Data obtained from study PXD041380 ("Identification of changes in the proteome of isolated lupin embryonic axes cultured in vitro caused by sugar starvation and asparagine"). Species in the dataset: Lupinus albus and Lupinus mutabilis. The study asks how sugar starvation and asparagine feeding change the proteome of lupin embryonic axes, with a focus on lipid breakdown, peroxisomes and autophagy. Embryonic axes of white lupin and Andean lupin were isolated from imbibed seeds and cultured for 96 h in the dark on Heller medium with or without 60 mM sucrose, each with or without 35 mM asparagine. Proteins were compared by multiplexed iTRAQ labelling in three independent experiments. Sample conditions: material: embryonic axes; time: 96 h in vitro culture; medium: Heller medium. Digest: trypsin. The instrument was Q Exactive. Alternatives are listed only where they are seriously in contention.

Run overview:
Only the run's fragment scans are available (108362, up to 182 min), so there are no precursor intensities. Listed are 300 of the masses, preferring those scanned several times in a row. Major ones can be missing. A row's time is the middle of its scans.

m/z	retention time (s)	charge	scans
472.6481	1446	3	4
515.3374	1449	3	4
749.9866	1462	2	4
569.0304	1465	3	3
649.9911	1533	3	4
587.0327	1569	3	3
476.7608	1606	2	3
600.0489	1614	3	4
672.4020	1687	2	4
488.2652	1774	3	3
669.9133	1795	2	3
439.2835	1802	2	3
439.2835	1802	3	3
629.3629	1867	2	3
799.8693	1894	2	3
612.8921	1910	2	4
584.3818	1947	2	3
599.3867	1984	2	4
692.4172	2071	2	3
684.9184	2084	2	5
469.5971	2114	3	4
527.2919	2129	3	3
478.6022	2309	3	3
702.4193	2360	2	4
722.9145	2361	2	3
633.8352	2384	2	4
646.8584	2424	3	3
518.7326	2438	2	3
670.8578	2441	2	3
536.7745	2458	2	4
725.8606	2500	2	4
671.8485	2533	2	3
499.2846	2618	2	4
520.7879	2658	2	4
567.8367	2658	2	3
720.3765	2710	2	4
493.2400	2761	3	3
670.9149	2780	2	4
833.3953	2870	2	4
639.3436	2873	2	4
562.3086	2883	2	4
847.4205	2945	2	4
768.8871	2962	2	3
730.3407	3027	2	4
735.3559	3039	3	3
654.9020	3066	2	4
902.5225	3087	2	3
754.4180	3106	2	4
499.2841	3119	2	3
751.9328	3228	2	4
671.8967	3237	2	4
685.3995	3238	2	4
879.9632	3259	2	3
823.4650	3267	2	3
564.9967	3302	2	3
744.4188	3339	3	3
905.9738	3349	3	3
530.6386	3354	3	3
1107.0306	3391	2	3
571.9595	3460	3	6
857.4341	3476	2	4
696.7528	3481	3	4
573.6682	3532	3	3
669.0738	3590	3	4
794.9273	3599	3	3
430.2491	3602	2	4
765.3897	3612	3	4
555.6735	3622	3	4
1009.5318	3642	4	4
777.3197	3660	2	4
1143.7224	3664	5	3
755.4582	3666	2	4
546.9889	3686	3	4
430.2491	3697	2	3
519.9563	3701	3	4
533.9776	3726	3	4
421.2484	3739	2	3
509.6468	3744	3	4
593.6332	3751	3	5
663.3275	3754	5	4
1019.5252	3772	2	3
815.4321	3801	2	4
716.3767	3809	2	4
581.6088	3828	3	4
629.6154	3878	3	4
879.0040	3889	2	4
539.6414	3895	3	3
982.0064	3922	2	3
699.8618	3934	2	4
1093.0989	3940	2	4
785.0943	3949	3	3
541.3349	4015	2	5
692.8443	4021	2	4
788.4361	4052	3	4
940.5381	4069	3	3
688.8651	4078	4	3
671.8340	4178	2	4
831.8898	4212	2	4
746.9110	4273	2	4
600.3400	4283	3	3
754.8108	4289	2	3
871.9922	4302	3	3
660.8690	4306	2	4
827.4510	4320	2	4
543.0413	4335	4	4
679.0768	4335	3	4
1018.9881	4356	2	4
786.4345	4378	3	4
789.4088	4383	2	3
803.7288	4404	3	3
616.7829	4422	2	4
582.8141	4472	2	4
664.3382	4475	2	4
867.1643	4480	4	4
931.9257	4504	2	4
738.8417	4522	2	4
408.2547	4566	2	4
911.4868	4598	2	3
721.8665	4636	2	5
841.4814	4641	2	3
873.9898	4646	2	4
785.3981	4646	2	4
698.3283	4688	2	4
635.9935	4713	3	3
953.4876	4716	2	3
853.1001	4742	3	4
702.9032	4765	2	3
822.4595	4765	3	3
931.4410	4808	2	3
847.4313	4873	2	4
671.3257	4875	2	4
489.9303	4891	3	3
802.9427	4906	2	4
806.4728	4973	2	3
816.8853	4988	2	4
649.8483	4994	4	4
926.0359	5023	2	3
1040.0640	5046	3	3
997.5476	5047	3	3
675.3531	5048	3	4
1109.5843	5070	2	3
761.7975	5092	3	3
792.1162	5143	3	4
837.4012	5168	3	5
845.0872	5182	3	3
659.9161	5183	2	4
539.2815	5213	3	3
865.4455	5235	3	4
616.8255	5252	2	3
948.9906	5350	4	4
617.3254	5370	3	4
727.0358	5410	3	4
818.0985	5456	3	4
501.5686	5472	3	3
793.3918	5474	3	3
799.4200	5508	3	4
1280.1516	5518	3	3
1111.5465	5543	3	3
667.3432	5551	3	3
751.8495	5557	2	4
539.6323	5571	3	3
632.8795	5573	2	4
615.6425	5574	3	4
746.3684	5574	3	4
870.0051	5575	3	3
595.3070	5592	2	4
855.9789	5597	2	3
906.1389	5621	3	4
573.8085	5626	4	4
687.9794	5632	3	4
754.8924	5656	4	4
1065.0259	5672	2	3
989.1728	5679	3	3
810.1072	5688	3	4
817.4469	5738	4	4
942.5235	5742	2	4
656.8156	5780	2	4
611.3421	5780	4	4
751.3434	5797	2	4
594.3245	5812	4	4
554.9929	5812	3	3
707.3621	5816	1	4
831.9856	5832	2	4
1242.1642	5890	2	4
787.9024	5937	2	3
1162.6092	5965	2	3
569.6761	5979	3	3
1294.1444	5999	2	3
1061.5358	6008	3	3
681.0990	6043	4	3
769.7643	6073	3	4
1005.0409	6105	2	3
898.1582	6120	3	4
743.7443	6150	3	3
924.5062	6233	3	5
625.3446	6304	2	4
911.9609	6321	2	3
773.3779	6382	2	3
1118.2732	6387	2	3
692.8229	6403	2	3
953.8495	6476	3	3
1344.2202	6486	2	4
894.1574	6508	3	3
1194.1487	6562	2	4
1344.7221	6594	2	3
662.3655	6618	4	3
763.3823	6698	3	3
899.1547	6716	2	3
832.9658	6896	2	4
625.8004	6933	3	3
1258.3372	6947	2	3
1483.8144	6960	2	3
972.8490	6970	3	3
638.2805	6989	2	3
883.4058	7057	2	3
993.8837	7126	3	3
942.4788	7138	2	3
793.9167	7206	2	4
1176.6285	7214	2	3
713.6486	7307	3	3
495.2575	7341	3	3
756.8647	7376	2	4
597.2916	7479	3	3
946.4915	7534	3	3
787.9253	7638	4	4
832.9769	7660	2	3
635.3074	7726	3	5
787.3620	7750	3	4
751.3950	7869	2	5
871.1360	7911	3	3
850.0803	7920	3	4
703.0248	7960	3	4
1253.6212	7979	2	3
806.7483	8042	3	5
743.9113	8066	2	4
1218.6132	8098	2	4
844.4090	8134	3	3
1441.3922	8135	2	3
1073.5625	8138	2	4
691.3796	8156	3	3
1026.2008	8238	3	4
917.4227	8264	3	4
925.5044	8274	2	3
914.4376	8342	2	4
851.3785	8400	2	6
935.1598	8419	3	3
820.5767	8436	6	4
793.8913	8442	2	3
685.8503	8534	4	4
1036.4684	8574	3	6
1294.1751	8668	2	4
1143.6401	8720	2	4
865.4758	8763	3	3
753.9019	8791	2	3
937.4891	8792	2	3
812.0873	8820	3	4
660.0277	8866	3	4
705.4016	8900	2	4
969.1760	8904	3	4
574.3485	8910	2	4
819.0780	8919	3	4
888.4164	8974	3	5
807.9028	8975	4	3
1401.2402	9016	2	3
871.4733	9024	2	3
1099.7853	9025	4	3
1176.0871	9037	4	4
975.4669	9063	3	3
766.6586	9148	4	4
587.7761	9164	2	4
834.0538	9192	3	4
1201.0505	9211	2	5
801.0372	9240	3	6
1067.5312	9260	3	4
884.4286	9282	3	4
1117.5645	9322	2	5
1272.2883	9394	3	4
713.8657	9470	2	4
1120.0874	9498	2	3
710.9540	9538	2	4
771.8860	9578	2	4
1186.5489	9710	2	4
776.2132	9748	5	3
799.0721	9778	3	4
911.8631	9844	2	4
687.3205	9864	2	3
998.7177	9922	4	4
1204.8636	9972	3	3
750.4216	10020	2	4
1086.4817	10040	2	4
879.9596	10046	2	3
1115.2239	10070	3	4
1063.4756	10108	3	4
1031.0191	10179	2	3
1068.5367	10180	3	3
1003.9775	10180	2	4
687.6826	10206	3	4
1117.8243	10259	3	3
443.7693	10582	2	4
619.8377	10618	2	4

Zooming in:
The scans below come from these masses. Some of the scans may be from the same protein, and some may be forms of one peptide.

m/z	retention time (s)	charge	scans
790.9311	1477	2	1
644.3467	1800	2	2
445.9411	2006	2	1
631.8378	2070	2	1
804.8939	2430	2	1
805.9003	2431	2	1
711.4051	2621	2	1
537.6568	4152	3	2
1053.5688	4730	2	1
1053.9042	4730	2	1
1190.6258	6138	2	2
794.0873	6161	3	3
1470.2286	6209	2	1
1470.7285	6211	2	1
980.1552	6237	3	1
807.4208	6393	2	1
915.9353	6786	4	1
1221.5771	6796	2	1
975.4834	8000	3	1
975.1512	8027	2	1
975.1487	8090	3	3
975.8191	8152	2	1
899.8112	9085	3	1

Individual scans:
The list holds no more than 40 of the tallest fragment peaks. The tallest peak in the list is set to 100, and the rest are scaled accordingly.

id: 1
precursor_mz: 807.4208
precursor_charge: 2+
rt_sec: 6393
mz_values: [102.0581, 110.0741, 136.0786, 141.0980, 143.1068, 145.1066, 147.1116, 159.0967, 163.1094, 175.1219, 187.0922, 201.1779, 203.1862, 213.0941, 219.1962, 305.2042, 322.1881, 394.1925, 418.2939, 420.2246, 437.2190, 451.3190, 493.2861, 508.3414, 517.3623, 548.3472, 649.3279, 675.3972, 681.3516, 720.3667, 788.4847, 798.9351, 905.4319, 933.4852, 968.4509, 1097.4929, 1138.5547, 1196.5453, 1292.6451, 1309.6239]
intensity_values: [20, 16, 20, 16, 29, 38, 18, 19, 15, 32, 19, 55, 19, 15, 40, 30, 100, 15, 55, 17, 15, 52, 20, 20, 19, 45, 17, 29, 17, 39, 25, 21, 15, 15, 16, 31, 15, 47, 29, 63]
Assigned peaks:
y1 +R	175.1219
y2 +F	322.1881
y3 +D	437.2190
y8	968.4509
y9 +E	1097.4929
y10 +V	1196.5453
b1 +[iTRAQ8plex]-L	418.2939
b2 +V	517.3623
b9	1292.6451
Match: [iTRAQ8plex]-LVETLSDDDFR [0.99]
From: Putative perakine reductase (Lalb_Chr17g0336411, A0A6A4P1C8, Lupinus albus)

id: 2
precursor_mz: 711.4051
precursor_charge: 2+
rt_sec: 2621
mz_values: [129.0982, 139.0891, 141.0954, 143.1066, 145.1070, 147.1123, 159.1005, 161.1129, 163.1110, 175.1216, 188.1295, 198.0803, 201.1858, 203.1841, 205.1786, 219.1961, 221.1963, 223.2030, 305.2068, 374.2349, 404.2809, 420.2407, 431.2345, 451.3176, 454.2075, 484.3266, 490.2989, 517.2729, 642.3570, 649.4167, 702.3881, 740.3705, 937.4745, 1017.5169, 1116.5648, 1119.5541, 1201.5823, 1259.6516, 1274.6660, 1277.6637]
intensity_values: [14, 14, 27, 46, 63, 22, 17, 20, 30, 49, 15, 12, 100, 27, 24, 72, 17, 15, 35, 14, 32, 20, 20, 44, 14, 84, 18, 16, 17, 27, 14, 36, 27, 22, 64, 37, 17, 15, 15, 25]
Assigned peaks:
y1 +R	175.1216
y4 +PVI	484.3266
y9	1017.5169
b1 +[iTRAQ8plex]-V	404.2809
b6	937.4745
parent-17^2	702.3881
Match: [iTRAQ8plex]-VTTTDDPVIR isolated at M+1 [0.40]
From: Eukaryotic translation initiation factor 3 subunit D (Lalb_Chr20g0121821, A0A6A4NRX1, Lupinus albus), if the peptide is right

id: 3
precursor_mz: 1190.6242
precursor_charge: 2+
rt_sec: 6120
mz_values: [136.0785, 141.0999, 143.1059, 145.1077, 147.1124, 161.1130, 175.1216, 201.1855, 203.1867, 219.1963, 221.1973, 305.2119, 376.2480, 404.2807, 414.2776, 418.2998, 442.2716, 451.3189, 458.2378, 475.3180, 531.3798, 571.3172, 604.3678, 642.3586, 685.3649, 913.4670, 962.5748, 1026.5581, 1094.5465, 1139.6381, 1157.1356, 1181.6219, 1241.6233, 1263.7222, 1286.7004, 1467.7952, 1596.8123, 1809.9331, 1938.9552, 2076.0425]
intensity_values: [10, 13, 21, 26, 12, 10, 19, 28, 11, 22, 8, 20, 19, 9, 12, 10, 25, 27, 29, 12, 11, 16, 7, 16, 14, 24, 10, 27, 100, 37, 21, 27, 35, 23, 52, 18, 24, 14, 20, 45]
Assigned peaks:
y1 +R	175.1216
y4 +PGE	458.2378
y6 +AI	642.3586
y10	1094.5465
y11 +F	1241.6233
y13 +LL	1467.7952
y14 +E	1596.8123
y17 +ENV	1938.9552
b1 +[iTRAQ8plex]-H	442.2716
b2 +E	571.3172
b3 +N	685.3649
b5 +VE	913.4670
b6 +L	1026.5581
b7 +L	1139.6381
b8 +F	1286.7004
b13	1809.9331
a1	414.2776
parent-18^2	1181.6219
whole tag	305.2119
Match: [iTRAQ8plex]-HENVELLFPPEEAIPGER [0.99]
From: Putative nucleic acid-binding protein (Lalb_Chr01g0000441, A0A6A4R3A0, Lupinus albus)

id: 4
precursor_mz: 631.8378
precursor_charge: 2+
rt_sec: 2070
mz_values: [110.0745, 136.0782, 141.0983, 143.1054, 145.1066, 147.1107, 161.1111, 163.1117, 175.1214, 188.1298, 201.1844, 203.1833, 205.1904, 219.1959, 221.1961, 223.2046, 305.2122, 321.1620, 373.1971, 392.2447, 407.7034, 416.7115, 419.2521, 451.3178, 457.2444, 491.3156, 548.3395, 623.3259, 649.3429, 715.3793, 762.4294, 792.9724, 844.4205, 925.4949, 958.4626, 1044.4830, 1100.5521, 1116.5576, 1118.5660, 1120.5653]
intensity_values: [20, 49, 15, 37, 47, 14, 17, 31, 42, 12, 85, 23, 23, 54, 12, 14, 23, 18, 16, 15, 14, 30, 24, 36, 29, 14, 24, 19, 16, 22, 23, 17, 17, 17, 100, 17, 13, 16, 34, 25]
Assigned peaks:
y1 +R	175.1214
y5	715.3793
y6 +E	844.4205
b1 +[iTRAQ8plex]-N	419.2521
b3 +ET	649.3429
b4 +L	762.4294
b5 +Y	925.4949
parent-17^2	623.3259
imm. Y	136.0782
whole tag	305.2122
Match: [iTRAQ8plex]-NETLYYR [0.99]
From: Malic enzyme (Lalb_Chr17g0339901, A0A6A4NTH2, Lupinus albus)

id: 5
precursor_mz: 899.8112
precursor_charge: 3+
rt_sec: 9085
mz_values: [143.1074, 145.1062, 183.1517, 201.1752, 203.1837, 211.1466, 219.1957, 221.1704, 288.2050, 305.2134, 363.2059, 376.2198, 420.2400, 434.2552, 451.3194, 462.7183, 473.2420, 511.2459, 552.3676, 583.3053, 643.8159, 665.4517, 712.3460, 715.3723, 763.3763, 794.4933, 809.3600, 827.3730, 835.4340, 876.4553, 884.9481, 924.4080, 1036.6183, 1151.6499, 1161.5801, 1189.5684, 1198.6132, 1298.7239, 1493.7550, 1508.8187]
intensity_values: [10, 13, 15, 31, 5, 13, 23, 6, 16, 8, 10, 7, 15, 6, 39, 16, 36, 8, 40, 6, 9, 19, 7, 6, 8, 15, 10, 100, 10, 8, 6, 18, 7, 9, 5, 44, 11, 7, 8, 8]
Assigned peaks:
y1 +K[iTRAQ8plex]	451.3194
y2 +T	552.3676
y3 +L	665.4517
y4 +E	794.4933
y6 +LE	1036.6183
y7 +D	1151.6499
y8 +F	1298.7239
b1 +[iTRAQ8plex]-D	420.2400
b2 +Y	583.3053
b3 +E	712.3460
b4 +D	827.3730
b8	1189.5684
b4-18	809.3600
a8	1161.5801
internal PL	211.1466
internal PPPA	363.2059
internal PLFD	473.2420
whole tag	305.2134
Match: [iTRAQ8plex]-DYEDPPPAPLFDLEELTK[iTRAQ8plex] [0.99]
From: Putative major intrinsic protein (Lalb_Chr01g0004291, A0A6A4R0J0, Lupinus albus)

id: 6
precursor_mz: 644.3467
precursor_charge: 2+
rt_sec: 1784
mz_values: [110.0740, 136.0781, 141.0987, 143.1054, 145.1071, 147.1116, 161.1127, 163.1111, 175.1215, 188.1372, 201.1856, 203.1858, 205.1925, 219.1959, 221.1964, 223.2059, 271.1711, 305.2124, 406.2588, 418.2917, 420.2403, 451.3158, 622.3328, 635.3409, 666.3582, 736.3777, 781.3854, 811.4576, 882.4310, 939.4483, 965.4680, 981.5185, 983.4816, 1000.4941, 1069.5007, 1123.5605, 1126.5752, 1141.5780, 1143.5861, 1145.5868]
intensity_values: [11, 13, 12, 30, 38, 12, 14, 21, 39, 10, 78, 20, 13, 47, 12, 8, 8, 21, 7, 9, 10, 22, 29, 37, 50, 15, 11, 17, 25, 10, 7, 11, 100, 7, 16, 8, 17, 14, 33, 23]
Assigned peaks:
y1 +R	175.1215
y5	666.3582
y6 +D	781.3854
y7 +T	882.4310
b1 +[iTRAQ8plex]-T	406.2588
b3 +TD	622.3328
b4 +N	736.3777
b6 +YT	1000.4941
y2-17	271.1711
parent-18^2	635.3409
imm. Y	136.0781
whole tag	305.2124
Match: [iTRAQ8plex]-TTDNYTLR [0.99]
From: Small ribosomal subunit protein eS1 (Lalb_Chr05g0211041, A0A6A4QH47, Lupinus albus)

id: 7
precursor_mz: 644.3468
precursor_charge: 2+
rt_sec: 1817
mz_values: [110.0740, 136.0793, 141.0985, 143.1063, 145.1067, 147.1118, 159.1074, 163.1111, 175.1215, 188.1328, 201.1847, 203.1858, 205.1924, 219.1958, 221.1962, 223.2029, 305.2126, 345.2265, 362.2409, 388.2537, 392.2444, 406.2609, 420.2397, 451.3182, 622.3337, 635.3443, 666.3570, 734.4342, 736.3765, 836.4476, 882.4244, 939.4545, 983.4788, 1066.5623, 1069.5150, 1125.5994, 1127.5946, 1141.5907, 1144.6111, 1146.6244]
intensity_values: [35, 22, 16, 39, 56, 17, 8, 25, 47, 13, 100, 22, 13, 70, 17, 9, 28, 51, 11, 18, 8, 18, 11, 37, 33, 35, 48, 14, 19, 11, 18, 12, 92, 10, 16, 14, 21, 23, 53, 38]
Same precursor as scan 6. Shared peaks include that scan's b1, b3, b4, y1, y5 and y7.
Assigned peaks:
y1 +R	175.1215
y5	666.3570
y7 +TD	882.4244
b1 +[iTRAQ8plex]-T	406.2609
b3 +TD	622.3337
b4 +N	736.3765
parent-18^2	635.3443
whole tag	305.2126
Match: [iTRAQ8plex]-TTDNYTLR [0.98]
From: Small ribosomal subunit protein eS1 (Lalb_Chr05g0211041, A0A6A4QH47, Lupinus albus)

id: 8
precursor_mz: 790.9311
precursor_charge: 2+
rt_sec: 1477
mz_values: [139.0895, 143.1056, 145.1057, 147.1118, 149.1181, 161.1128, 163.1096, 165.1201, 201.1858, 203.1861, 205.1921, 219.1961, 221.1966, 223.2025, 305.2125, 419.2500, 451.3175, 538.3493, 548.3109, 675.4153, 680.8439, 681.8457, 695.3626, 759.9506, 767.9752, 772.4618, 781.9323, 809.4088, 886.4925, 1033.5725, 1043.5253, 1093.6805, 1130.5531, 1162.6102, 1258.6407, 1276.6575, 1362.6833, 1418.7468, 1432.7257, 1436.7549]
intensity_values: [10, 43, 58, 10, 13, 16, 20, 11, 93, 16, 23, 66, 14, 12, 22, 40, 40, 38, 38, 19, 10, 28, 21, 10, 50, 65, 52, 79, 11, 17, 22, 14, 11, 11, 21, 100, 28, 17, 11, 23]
Assigned peaks:
y1 +K[iTRAQ8plex]	451.3175
y2 +S	538.3493
y3 +H	675.4153
y4 +P	772.4618
y5 +N	886.4925
y6 +F	1033.5725
y7 +E	1162.6102
b1 +[iTRAQ8plex]-N	419.2500
b3 +EF	695.3626
b4 +N	809.4088
b6 +PH	1043.5253
b7 +S	1130.5531
parent-18^2	781.9323
whole tag	305.2125
Match: [iTRAQ8plex]-NEFNPHSK[iTRAQ8plex] [0.90]
From: Putative small GTPase superfamily, P-loop containing nucleoside triphosphate hydrolase (Lalb_Chr04g0257221, A0A6A4QRQ1, Lupinus albus)

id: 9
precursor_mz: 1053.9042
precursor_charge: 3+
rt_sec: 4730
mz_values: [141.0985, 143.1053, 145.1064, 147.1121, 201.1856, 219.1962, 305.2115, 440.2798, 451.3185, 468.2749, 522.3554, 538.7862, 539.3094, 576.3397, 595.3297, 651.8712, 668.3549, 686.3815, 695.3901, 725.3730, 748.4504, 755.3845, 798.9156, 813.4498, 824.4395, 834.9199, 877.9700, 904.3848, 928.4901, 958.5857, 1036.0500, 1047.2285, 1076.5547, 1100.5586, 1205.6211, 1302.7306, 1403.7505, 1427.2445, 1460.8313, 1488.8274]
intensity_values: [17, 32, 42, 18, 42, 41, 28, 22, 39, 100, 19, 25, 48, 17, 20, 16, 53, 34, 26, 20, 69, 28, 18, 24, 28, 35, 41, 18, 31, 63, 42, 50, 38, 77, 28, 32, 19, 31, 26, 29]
Assigned peaks:
y1 +K[iTRAQ8plex]	451.3185
y2 +A	522.3554
y4 +PE	748.4504
y6 +PL	958.5857
y10	1403.7505
b2 +[iTRAQ8plex]-RD	576.3397
b7	1076.5547
b7^2	538.7862
b8^2 +L	595.3297
b9 +L	1302.7306
b9^2	651.8712
b10^2 +S	695.3901
b11 +V	1488.8274
b12^2 +H	813.4498
b13^2 +E	877.9700
b14^2 +T	928.4901
b16^2 +SQ	1036.0500
b17^2 +E	1100.5586
b19^2 +PL	1205.6211
b10-18^2	686.3815
a11	1460.8313
parent-18^3	1047.2285
whole tag	305.2115
Match: [iTRAQ8plex]-RDGSQLDLLSVHETSQEPLPEAK[iTRAQ8plex] isolated at M+2 [0.99]
From: Eukaryotic translation initiation factor 3 subunit D (Lalb_Chr20g0121821, A0A6A4NRX1, Lupinus albus)

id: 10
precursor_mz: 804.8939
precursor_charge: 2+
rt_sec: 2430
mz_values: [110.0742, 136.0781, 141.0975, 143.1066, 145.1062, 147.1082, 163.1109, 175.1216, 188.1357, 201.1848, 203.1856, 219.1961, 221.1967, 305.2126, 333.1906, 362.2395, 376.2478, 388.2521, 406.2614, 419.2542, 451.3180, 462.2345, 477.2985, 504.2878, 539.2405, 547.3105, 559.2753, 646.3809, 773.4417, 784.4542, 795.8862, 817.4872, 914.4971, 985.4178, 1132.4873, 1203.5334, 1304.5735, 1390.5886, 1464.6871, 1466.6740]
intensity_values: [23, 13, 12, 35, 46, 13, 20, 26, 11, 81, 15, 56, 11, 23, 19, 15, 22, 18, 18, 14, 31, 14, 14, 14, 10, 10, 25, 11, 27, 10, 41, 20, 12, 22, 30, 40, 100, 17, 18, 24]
Assigned peaks:
y1 +R	175.1216
y3 +GT	333.1906
y4 +E	462.2345
y9	985.4178
y10 +F	1132.4873
y11 +A	1203.5334
b1 +[iTRAQ8plex]-T	406.2614
b2 +A	477.2985
parent-18^2	795.8862
imm. Y	136.0781
whole tag	305.2126
Match: [iTRAQ8plex]-TAFGSSYEEGTR [0.99]
From: Cytochrome P450 (LLUT_LOCUS22823, A0AAV1XLG2, Lupinus luteus)

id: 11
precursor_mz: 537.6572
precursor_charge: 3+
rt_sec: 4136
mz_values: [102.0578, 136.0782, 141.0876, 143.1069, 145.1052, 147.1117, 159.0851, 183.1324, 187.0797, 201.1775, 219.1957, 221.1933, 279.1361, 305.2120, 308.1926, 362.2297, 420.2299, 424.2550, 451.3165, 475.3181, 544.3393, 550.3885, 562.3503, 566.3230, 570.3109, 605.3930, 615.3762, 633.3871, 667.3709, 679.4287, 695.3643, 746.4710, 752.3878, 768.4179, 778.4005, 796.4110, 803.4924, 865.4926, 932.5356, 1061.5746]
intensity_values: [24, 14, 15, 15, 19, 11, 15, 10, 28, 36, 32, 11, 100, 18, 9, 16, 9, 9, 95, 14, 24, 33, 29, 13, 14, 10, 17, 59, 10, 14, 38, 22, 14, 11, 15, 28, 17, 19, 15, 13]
Assigned peaks:
y1 +K[iTRAQ8plex]	451.3165
y2 +V	550.3885
y3 +E	679.4287
y5 +GE	865.4926
b1 +[iTRAQ8plex]-G	362.2297
b2 +L	475.3181
b3 +S	562.3503
b4 +A	633.3871
b5 +I	746.4710
b6 +G	803.4924
b7 +E	932.5356
b8 +E	1061.5746
b3-18	544.3393
b4-18	615.3762
a4	605.3930
whole tag	305.2120
Match: [iTRAQ8plex]-GLSAIGEEVK[iTRAQ8plex] [0.99]
From: Acetyltransferase component of pyruvate dehydrogenase complex (Lalb_Chr25g0280931, A0A6A4N279, Lupinus albus)

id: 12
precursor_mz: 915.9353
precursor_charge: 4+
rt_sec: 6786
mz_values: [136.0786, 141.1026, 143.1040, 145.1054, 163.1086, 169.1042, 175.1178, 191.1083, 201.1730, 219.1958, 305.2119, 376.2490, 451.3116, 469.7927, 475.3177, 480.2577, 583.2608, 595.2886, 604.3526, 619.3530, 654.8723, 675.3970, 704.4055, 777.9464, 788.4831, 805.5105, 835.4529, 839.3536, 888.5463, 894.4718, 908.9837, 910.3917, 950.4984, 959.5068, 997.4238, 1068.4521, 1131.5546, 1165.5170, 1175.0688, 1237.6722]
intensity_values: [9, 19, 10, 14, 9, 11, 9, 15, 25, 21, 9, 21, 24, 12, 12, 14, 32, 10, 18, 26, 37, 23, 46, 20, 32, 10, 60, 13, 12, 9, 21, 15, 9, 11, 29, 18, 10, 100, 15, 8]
Assigned peaks:
y1 +R	175.1178
y4 +ASF	480.2577
y5 +D	595.2886
y7 +ED	839.3536
y8 +A	910.3917
y9 +S	997.4238
y10 +A	1068.4521
y11 +P	1165.5170
y11^2	583.2608
b3^2 +[iTRAQ8plex]-SK[iTRAQ8plex]N	469.7927
b6^2 +PSD	619.3530
b7^2 +A	654.8723
b8^2 +V	704.4055
b9^2 +F	777.9464
b10^2 +D	835.4529
b11^2 +F	908.9837
b12^2 +T	959.5068
b15^2 +NDD	1131.5546
b16^2 +S	1175.0688
b12-18^2	950.4984
whole tag	305.2119
Match: [iTRAQ8plex]-SK[iTRAQ8plex]NPSDAVFDFTNDDSFPASAEDDASFR [0.99]
From: Eukaryotic translation initiation factor 3 subunit D (Lalb_Chr20g0121821, A0A6A4NRX1, Lupinus albus)

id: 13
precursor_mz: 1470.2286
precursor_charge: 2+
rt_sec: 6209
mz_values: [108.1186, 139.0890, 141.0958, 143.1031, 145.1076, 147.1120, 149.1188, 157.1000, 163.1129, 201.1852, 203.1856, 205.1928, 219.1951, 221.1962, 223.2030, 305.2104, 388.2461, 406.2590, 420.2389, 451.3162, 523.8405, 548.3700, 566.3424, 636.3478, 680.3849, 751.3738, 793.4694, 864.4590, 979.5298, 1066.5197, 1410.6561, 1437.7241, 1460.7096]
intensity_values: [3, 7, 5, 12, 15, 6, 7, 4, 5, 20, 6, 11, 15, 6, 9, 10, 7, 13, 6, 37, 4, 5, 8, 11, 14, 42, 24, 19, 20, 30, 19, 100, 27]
Assigned peaks:
y1 +K[iTRAQ8plex]	451.3162
y2 +D	566.3424
y3 +N	680.3849
y4 +L	793.4694
y6 +AD	979.5298
b1 +[iTRAQ8plex]-T	406.2590
b3 +TE	636.3478
b4 +D	751.3738
b5 +I	864.4590
b7 +SD	1066.5197
b10 +SWA	1410.6561
parent-64^2	1437.7241
parent-18^2	1460.7096
whole tag	305.2104
Match: [iTRAQ8plex]-TTEDISDSWASM[Oxidation]TTIADLNDK[iTRAQ8plex] isolated at M+1 [0.98]
From: Alpha-galactosidase (LLUT_LOCUS28614, A0AAV1Y352, Lupinus luteus)

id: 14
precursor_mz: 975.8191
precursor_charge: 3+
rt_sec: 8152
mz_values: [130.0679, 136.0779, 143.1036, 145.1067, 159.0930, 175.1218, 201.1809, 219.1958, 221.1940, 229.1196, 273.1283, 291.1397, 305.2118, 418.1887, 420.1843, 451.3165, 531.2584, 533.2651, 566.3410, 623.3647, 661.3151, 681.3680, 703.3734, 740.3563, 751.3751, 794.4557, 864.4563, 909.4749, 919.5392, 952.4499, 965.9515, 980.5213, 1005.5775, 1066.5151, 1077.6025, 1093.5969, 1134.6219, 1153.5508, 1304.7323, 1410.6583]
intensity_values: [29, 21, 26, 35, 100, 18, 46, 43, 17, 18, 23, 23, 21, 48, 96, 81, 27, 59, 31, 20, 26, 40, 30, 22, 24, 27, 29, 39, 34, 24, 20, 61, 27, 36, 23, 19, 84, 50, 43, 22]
Assigned peaks:
y1 +K[iTRAQ8plex]	451.3165
y2 +D	566.3410
y3 +N[Deamidated]	681.3680
y4 +L	794.4557
y5 +D	909.4749
y6 +A	980.5213
y7 +I	1093.5969
b4	751.3751
b5 +I	864.4563
b7 +SD	1066.5151
b8 +S	1153.5508
b10 +WA	1410.6583
imm. W	159.0930
whole tag	305.2118
Match: [iTRAQ8plex]-TTEDISDSWASMTTIADLN[Deamidated]DK[iTRAQ8plex] isolated at M+2 [0.90]
From: Alpha-galactosidase (LLUT_LOCUS28614, A0AAV1Y352, Lupinus luteus)

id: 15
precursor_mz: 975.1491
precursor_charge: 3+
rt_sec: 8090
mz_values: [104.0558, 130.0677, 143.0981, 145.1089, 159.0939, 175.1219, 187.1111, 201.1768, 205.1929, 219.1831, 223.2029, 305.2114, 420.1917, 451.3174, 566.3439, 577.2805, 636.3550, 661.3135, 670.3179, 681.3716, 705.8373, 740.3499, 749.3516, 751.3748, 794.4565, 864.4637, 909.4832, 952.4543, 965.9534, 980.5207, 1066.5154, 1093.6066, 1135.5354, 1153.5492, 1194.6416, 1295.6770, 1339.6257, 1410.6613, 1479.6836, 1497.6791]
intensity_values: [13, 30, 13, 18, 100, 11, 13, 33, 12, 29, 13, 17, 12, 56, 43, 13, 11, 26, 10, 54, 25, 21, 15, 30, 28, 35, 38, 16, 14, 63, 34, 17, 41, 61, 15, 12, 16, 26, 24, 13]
Assigned peaks:
y1 +K[iTRAQ8plex]	451.3174
y2 +D	566.3439
y3 +N[Deamidated]	681.3716
y4 +L	794.4565
y5 +D	909.4832
y6 +A	980.5207
y7 +I	1093.6066
y8 +T	1194.6416
y9 +T	1295.6770
b3 +[iTRAQ8plex]-TTE	636.3550
b4 +D	751.3748
b5 +I	864.4637
b7 +SD	1066.5154
b8 +S	1153.5492
b9 +W	1339.6257
b10 +A	1410.6613
b11 +S	1497.6791
b8-18	1135.5354
b11-18	1479.6836
imm. W	159.0939
whole tag	305.2114
Match: [iTRAQ8plex]-TTEDISDSWASMTTIADLN[Deamidated]DK[iTRAQ8plex] [0.99]
From: Alpha-galactosidase (LLUT_LOCUS28614, A0AAV1Y352, Lupinus luteus)

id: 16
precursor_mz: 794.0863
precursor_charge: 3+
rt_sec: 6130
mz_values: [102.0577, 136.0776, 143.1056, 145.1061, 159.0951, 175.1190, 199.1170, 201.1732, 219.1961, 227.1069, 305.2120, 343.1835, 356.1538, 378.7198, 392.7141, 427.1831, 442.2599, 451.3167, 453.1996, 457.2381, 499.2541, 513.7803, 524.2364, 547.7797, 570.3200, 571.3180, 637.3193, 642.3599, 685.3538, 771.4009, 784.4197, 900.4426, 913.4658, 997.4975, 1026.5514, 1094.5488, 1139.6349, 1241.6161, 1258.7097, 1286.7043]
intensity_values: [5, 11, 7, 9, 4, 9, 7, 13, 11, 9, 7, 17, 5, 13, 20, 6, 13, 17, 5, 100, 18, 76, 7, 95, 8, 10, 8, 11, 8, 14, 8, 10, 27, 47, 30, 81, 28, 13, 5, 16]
The same neutral mass as scan 3, at another charge and at about the same time. Recurring here: that scan's b5, b6, b7, b8, y1, y6, y10 and y11.
Assigned peaks:
y1 +R	175.1190
y6	642.3599
y7 +E	771.4009
y8 +E	900.4426
y9 +P	997.4975
y9^2	499.2541
y10 +P	1094.5488
y10^2	547.7797
y11 +F	1241.6161
b2 +[iTRAQ8plex]-HE	571.3180
b3 +N	685.3538
b3^2	343.1835
b4 +V	784.4197
b4^2	392.7141
b5 +E	913.4658
b5^2	457.2381
b6 +L	1026.5514
b6^2	513.7803
b7 +L	1139.6349
b7^2	570.3200
b8 +F	1286.7043
a8	1258.7097
internal PEEA	427.1831
internal PPEE	453.1996
internal PPEEA	524.2364
internal PPEEAI	637.3193
whole tag	305.2120
Match: [iTRAQ8plex]-HENVELLFPPEEAIPGER [0.99]
From: Putative nucleic acid-binding protein (Lalb_Chr01g0000441, A0A6A4R3A0, Lupinus albus)

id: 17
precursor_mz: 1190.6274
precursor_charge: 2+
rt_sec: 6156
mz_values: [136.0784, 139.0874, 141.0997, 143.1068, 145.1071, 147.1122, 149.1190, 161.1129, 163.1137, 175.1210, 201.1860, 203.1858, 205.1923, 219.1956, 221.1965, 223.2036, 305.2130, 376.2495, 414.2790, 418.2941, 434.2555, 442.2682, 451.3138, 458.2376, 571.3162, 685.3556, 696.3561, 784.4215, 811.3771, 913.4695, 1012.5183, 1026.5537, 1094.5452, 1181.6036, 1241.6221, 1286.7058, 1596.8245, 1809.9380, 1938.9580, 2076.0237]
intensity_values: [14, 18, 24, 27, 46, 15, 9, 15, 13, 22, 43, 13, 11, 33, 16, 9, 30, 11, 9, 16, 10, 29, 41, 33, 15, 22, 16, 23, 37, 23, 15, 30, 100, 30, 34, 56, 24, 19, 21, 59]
Same neutral mass as scan 16, at another charge and at about the same time. Recurring here: scan 16's b3, b4, b5, b6, b8, y1, y10 and y11.
Assigned peaks:
y1 +R	175.1210
y4 +PGE	458.2376
y10	1094.5452
y11 +F	1241.6221
y14 +ELL	1596.8245
y17 +ENV	1938.9580
b1 +[iTRAQ8plex]-H	442.2682
b2 +E	571.3162
b3 +N	685.3556
b4 +V	784.4215
b5 +E	913.4695
b6 +L	1026.5537
b8 +LF	1286.7058
b13	1809.9380
a1	414.2790
parent-18^2	1181.6036
whole tag	305.2130
Match: [iTRAQ8plex]-HENVELLFPPEEAIPGER [0.99]
From: Putative nucleic acid-binding protein (Lalb_Chr01g0000441, A0A6A4R3A0, Lupinus albus)

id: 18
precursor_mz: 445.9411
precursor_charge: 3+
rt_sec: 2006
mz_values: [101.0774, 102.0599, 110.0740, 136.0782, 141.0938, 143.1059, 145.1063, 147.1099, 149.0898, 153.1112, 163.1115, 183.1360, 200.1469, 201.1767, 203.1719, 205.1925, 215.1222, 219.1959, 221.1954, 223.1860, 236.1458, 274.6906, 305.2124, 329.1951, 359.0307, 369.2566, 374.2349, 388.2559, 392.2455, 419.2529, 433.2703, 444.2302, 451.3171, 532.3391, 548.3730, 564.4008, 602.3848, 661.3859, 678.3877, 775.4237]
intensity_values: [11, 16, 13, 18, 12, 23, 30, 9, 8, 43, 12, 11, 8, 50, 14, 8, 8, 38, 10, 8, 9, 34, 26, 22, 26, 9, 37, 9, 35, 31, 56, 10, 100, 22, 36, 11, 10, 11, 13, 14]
Assigned peaks: none made
Match: no confident match

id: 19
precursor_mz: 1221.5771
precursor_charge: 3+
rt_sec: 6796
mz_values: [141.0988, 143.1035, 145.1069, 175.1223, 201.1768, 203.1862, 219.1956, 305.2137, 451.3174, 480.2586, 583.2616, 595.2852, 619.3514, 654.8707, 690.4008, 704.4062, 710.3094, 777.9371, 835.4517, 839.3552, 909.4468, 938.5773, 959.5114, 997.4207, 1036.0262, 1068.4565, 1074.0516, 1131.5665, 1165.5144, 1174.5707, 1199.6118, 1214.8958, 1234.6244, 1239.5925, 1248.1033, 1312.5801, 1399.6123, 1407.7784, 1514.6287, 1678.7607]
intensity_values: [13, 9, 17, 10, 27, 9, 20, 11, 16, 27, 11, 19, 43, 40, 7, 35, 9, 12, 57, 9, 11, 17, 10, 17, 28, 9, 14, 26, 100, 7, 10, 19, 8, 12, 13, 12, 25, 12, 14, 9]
Assigned peaks:
y1 +R	175.1223
y4 +ASF	480.2586
y5 +D	595.2852
y6 +D	710.3094
y7 +E	839.3552
y9 +SA	997.4207
y10 +A	1068.4565
y11 +P	1165.5144
y11^2	583.2616
y12 +F	1312.5801
y13 +S	1399.6123
y14 +D	1514.6287
b3 +[iTRAQ8plex]-SK[iTRAQ8plex]N	938.5773
b6^2 +PSD	619.3514
b7^2 +A	654.8707
b8 +V	1407.7784
b8^2	704.4062
b9^2 +F	777.9371
b10^2 +D	835.4517
b12^2 +FT	959.5114
b14^2 +ND	1074.0516
b15^2 +D	1131.5665
b17-18^2	1239.5925
parent-18^3	1214.8958
whole tag	305.2137
Match: [iTRAQ8plex]-SK[iTRAQ8plex]NPSDAVFDFTNDDSFPASAEDDASFR isolated at M+2 [0.98]
From: Eukaryotic translation initiation factor 3 subunit D (Lalb_Chr20g0121821, A0A6A4NRX1, Lupinus albus)

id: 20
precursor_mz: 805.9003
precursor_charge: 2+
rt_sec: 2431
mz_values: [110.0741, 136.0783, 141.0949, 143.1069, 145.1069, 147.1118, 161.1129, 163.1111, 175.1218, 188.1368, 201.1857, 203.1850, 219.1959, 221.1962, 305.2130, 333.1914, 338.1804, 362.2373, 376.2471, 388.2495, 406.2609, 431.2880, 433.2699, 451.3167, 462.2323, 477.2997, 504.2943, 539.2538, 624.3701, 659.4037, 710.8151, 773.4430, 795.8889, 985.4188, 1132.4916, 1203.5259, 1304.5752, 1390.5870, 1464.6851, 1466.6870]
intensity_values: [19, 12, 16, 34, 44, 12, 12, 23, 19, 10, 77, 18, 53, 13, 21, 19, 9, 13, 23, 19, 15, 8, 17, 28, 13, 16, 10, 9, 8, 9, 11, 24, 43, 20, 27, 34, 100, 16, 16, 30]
Assigned peaks:
y1 +R	175.1218
y3 +GT	333.1914
y4 +E	462.2323
y9	985.4188
y10 +F	1132.4916
y11 +A	1203.5259
b1 +[iTRAQ8plex]-T	406.2609
b2 +A	477.2997
b3 +F	624.3701
parent-18^2	795.8889
imm. Y	136.0783
whole tag	305.2130
Match: [iTRAQ8plex]-TAFGSSYEEGTR isolated at M+2 [0.99]
From: Cytochrome P450 (LLUT_LOCUS22823, A0AAV1XLG2, Lupinus luteus)

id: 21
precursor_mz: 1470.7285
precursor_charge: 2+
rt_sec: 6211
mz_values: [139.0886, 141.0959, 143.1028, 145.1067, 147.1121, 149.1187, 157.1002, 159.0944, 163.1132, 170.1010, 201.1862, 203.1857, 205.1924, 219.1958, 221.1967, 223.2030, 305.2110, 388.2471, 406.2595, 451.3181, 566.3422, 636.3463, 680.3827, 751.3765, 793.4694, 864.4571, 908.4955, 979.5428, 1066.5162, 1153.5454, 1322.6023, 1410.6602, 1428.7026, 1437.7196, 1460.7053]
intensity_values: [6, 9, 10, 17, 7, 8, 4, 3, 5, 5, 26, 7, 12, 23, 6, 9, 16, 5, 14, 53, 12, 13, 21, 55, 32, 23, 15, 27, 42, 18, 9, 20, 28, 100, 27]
Assigned peaks:
y1 +K[iTRAQ8plex]	451.3181
y2 +D	566.3422
y3 +N	680.3827
y4 +L	793.4694
y5 +D	908.4955
y6 +A	979.5428
b1 +[iTRAQ8plex]-T	406.2595
b3 +TE	636.3463
b4 +D	751.3765
b5 +I	864.4571
b7 +SD	1066.5162
b8 +S	1153.5454
b10 +WA	1410.6602
parent-64^2	1437.7196
parent-18^2	1460.7053
imm. W	159.0944
whole tag	305.2110
Match: [iTRAQ8plex]-TTEDISDSWASM[Oxidation]TTIADLNDK[iTRAQ8plex] isolated at M+2 [0.99]
From: Alpha-galactosidase (LLUT_LOCUS28614, A0AAV1Y352, Lupinus luteus)

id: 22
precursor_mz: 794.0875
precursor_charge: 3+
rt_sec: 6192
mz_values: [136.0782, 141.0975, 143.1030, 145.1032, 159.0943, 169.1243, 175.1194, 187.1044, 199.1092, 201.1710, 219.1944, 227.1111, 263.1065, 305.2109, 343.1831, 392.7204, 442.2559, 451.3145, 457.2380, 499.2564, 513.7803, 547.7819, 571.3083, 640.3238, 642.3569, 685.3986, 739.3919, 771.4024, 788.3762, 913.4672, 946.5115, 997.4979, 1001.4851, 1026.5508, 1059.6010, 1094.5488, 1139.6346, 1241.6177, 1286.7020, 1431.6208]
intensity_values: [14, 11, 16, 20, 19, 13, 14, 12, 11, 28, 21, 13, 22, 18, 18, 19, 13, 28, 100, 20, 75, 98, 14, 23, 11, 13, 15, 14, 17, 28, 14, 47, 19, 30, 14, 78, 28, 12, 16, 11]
The same neutral mass as scan 17, at another charge. Recurring here: that scan's b2, b5, b6, b8, y1, y10 and y11.
Assigned peaks:
y1 +R	175.1194
y6	642.3569
y7 +E	771.4024
y9 +PE	997.4979
y9^2	499.2564
y10 +P	1094.5488
y10^2	547.7819
y11 +F	1241.6177
b2 +[iTRAQ8plex]-HE	571.3083
b3^2 +N	343.1831
b4^2 +V	392.7204
b5 +E	913.4672
b5^2	457.2380
b6 +L	1026.5508
b6^2	513.7803
b7 +L	1139.6346
b8 +F	1286.7020
whole tag	305.2109
Match: [iTRAQ8plex]-HENVELLFPPEEAIPGER [0.99]
From: Putative nucleic acid-binding protein (Lalb_Chr01g0000441, A0A6A4R3A0, Lupinus albus)

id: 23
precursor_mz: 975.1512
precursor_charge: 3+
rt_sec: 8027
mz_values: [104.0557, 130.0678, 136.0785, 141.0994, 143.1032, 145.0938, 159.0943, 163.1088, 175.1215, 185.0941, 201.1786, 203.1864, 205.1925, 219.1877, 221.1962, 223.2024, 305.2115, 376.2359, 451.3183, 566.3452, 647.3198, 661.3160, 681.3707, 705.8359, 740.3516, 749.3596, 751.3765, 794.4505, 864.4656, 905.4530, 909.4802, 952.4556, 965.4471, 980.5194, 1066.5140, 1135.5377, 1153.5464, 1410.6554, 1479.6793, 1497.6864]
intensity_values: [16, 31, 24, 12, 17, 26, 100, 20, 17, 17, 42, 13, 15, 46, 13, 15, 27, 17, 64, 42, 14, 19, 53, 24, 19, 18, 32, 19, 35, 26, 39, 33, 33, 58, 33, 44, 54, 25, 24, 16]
Same precursor as scan 15. The peaks in common include scan 15's b10, b11, y1, y2, y3, y4, y5 and y6.
Assigned peaks:
y1 +K[iTRAQ8plex]	451.3183
y2 +D	566.3452
y3 +N[Deamidated]	681.3707
y4 +L	794.4505
y5 +D	909.4802
y6 +A	980.5194
b4	751.3765
b5 +I	864.4656
b7 +SD	1066.5140
b8 +S	1153.5464
b10 +WA	1410.6554
b11 +S	1497.6864
b8-18	1135.5377
b11-18	1479.6793
imm. M	104.0557
imm. W	159.0943
whole tag	305.2115
Match: [iTRAQ8plex]-TTEDISDSWASMTTIADLN[Deamidated]DK[iTRAQ8plex] [0.99]
From: Alpha-galactosidase (LLUT_LOCUS28614, A0AAV1Y352, Lupinus luteus)

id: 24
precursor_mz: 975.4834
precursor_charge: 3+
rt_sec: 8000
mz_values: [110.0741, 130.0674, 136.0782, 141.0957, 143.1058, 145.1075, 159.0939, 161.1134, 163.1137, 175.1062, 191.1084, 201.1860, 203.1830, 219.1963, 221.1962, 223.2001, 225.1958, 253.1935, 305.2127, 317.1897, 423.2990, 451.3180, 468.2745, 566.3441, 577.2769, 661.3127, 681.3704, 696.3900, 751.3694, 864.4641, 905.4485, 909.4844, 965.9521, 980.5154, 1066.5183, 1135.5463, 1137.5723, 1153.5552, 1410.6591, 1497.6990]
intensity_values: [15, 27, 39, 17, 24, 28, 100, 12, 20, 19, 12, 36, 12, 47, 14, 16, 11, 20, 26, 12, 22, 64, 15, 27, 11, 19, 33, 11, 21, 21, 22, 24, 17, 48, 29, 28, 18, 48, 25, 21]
Assigned peaks:
y1 +K[iTRAQ8plex]	451.3180
y2 +D	566.3441
y3 +N[Deamidated]	681.3704
y5 +DL	909.4844
y6 +A	980.5154
b4	751.3694
b5 +I	864.4641
b7 +SD	1066.5183
b8 +S	1153.5552
b10 +WA	1410.6591
b11 +S	1497.6990
b8-18	1135.5463
imm. W	159.0939
whole tag	305.2127
Match: [iTRAQ8plex]-TTEDISDSWASMTTIADLN[Deamidated]DK[iTRAQ8plex] isolated at M+1 [0.90]
From: Alpha-galactosidase (LLUT_LOCUS28614, A0AAV1Y352, Lupinus luteus)

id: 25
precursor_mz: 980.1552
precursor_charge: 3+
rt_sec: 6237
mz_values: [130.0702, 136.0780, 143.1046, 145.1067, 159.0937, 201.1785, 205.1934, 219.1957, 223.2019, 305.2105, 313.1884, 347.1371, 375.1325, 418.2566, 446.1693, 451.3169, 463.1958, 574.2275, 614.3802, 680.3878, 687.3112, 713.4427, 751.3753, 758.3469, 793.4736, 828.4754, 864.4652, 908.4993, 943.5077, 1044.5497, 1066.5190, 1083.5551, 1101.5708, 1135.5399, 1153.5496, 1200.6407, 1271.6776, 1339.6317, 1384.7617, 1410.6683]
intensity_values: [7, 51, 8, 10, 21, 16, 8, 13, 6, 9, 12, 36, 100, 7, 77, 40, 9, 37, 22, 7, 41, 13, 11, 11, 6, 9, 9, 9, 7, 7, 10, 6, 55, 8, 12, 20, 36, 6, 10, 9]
Relative to scan 23, the neutral mass is about 15.01 Da heavier. Shared peaks include that scan's b4, b5, b7, b8, b10 and y1.
Assigned peaks:
y1 +K[iTRAQ8plex]	451.3169
y3 +ND	680.3878
y4 +L	793.4736
y5 +D	908.4993
b4	751.3753
b5 +I	864.4652
b7 +SD	1066.5190
b8 +S	1153.5496
b9 +W	1339.6317
b10 +A	1410.6683
b8-18	1135.5399
imm. W	159.0937
whole tag	305.2105
Match: [iTRAQ8plex]-TTEDISDSWASM[Oxidation]TTIADLNDK[iTRAQ8plex] [0.99]
From: Alpha-galactosidase (LLUT_LOCUS28614, A0AAV1Y352, Lupinus luteus)

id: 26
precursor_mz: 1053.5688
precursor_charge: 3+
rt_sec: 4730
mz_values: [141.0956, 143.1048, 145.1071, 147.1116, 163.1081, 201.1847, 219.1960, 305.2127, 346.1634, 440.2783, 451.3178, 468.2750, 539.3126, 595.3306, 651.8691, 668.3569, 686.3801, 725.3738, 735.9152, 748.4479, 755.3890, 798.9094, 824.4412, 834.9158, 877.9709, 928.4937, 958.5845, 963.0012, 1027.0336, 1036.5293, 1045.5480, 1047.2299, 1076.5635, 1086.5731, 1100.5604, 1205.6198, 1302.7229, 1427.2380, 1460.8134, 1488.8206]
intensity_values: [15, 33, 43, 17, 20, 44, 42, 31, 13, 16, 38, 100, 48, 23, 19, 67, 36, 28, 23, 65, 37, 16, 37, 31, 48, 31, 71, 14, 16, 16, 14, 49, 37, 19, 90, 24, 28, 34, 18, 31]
Assigned peaks:
y1 +K[iTRAQ8plex]	451.3178
y4 +PEA	748.4479
y6 +PL	958.5845
b7	1076.5635
b8^2 +L	595.3306
b9 +L	1302.7229
b9^2	651.8691
b11 +SV	1488.8206
b13^2 +HE	877.9709
b14^2 +T	928.4937
b17^2 +SQE	1100.5604
b19^2 +PL	1205.6198
b10-18^2	686.3801
b11-18^2	735.9152
b15-18^2	963.0012
b16-18^2	1027.0336
parent-18^3	1047.2299
whole tag	305.2127
Match: [iTRAQ8plex]-RDGSQLDLLSVHETSQEPLPEAK[iTRAQ8plex] isolated at M+1 [0.80] or [iTRAQ8plex]-RDGSQLDLLSVHETSQ[Deamidated]EPLPEAK[iTRAQ8plex] [0.10]
A deamidated peptide is hard to tell from a heavier isotope of the unmodified one.
From: Eukaryotic translation initiation factor 3 subunit D (Lalb_Chr20g0121821, A0A6A4NRX1, Lupinus albus)

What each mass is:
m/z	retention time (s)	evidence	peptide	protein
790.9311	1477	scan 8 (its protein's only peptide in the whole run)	[iTRAQ8plex]-NEFNPHSK[iTRAQ8plex]	Putative small GTPase superfamily, P-loop containing nucleoside triphosphate hydrolase (A0A6A4QRQ1) (rests on one peptide)
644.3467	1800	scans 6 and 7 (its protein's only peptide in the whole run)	[iTRAQ8plex]-TTDNYTLR	Small ribosomal subunit protein eS1 (A0A6A4QH47) (rests on one peptide)
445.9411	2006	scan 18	unlabelled	-
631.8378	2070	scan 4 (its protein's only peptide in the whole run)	[iTRAQ8plex]-NETLYYR	Malic enzyme (A0A6A4NTH2) (rests on one peptide)
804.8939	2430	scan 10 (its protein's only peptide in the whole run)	[iTRAQ8plex]-TAFGSSYEEGTR	Cytochrome P450 (A0AAV1XLG2) (rests on one peptide)
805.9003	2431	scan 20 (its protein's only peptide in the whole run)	[iTRAQ8plex]-TAFGSSYEEGTR isolated at M+2	Cytochrome P450 (A0AAV1XLG2) (rests on one peptide)
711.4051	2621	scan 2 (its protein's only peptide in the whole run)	[iTRAQ8plex]-VTTTDDPVIR isolated at M+1 (only a guess)	Eukaryotic translation initiation factor 3 subunit D (A0A6A4NRX1), if the peptide is right (rests on one peptide)
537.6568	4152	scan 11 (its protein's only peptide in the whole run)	[iTRAQ8plex]-GLSAIGEEVK[iTRAQ8plex]	Acetyltransferase component of pyruvate dehydrogenase complex (A0A6A4N279) (rests on one peptide)
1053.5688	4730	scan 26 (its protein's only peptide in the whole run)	[iTRAQ8plex]-RDGSQLDLLSVHETSQEPLPEAK[iTRAQ8plex] isolated at M+1 (uncertain)	Eukaryotic translation initiation factor 3 subunit D (A0A6A4NRX1) (rests on one peptide)
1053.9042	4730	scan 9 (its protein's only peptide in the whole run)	[iTRAQ8plex]-RDGSQLDLLSVHETSQEPLPEAK[iTRAQ8plex] isolated at M+2	Eukaryotic translation initiation factor 3 subunit D (A0A6A4NRX1) (rests on one peptide)
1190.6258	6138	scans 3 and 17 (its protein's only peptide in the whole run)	[iTRAQ8plex]-HENVELLFPPEEAIPGER	Putative nucleic acid-binding protein (A0A6A4R3A0) (rests on one peptide)
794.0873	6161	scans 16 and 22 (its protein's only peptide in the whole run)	[iTRAQ8plex]-HENVELLFPPEEAIPGER	Putative nucleic acid-binding protein (A0A6A4R3A0) (rests on one peptide)
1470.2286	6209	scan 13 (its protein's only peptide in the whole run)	[iTRAQ8plex]-TTEDISDSWASM[Oxidation]TTIADLNDK[iTRAQ8plex] isolated at M+1	Alpha-galactosidase (A0AAV1Y352) (rests on one peptide)
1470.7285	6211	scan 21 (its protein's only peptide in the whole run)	[iTRAQ8plex]-TTEDISDSWASM[Oxidation]TTIADLNDK[iTRAQ8plex] isolated at M+2	Alpha-galactosidase (A0AAV1Y352) (rests on one peptide)
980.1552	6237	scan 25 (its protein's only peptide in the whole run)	[iTRAQ8plex]-TTEDISDSWASM[Oxidation]TTIADLNDK[iTRAQ8plex]	Alpha-galactosidase (A0AAV1Y352) (rests on one peptide)
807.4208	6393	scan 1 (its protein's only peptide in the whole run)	[iTRAQ8plex]-LVETLSDDDFR	Putative perakine reductase (A0A6A4P1C8) (rests on one peptide)
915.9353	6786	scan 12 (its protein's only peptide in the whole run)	[iTRAQ8plex]-SK[iTRAQ8plex]NPSDAVFDFTNDDSFPASAEDDASFR	Eukaryotic translation initiation factor 3 subunit D (A0A6A4NRX1) (rests on one peptide)
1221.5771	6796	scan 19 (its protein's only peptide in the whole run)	[iTRAQ8plex]-SK[iTRAQ8plex]NPSDAVFDFTNDDSFPASAEDDASFR isolated at M+2	Eukaryotic translation initiation factor 3 subunit D (A0A6A4NRX1) (rests on one peptide)
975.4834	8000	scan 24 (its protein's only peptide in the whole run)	[iTRAQ8plex]-TTEDISDSWASMTTIADLN[Deamidated]DK[iTRAQ8plex] isolated at M+1	Alpha-galactosidase (A0AAV1Y352) (rests on one peptide)
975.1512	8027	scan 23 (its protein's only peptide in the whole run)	[iTRAQ8plex]-TTEDISDSWASMTTIADLN[Deamidated]DK[iTRAQ8plex]	Alpha-galactosidase (A0AAV1Y352) (rests on one peptide)
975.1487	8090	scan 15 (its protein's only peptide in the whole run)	[iTRAQ8plex]-TTEDISDSWASMTTIADLN[Deamidated]DK[iTRAQ8plex]	Alpha-galactosidase (A0AAV1Y352) (rests on one peptide)
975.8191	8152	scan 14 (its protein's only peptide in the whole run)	[iTRAQ8plex]-TTEDISDSWASMTTIADLN[Deamidated]DK[iTRAQ8plex] isolated at M+2	Alpha-galactosidase (A0AAV1Y352) (rests on one peptide)
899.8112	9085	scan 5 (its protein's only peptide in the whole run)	[iTRAQ8plex]-DYEDPPPAPLFDLEELTK[iTRAQ8plex]	Putative major intrinsic protein (A0A6A4R0J0) (rests on one peptide)

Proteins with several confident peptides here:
- Scans 9, 12, 19 and 26: 2 peptides of Eukaryotic translation initiation factor 3 subunit D (Lalb_Chr20g0121821, A0A6A4NRX1, Lupinus albus). These scans cover residues 63-90 and 281-303 of its 565 residues. Scan 2 may belong here too.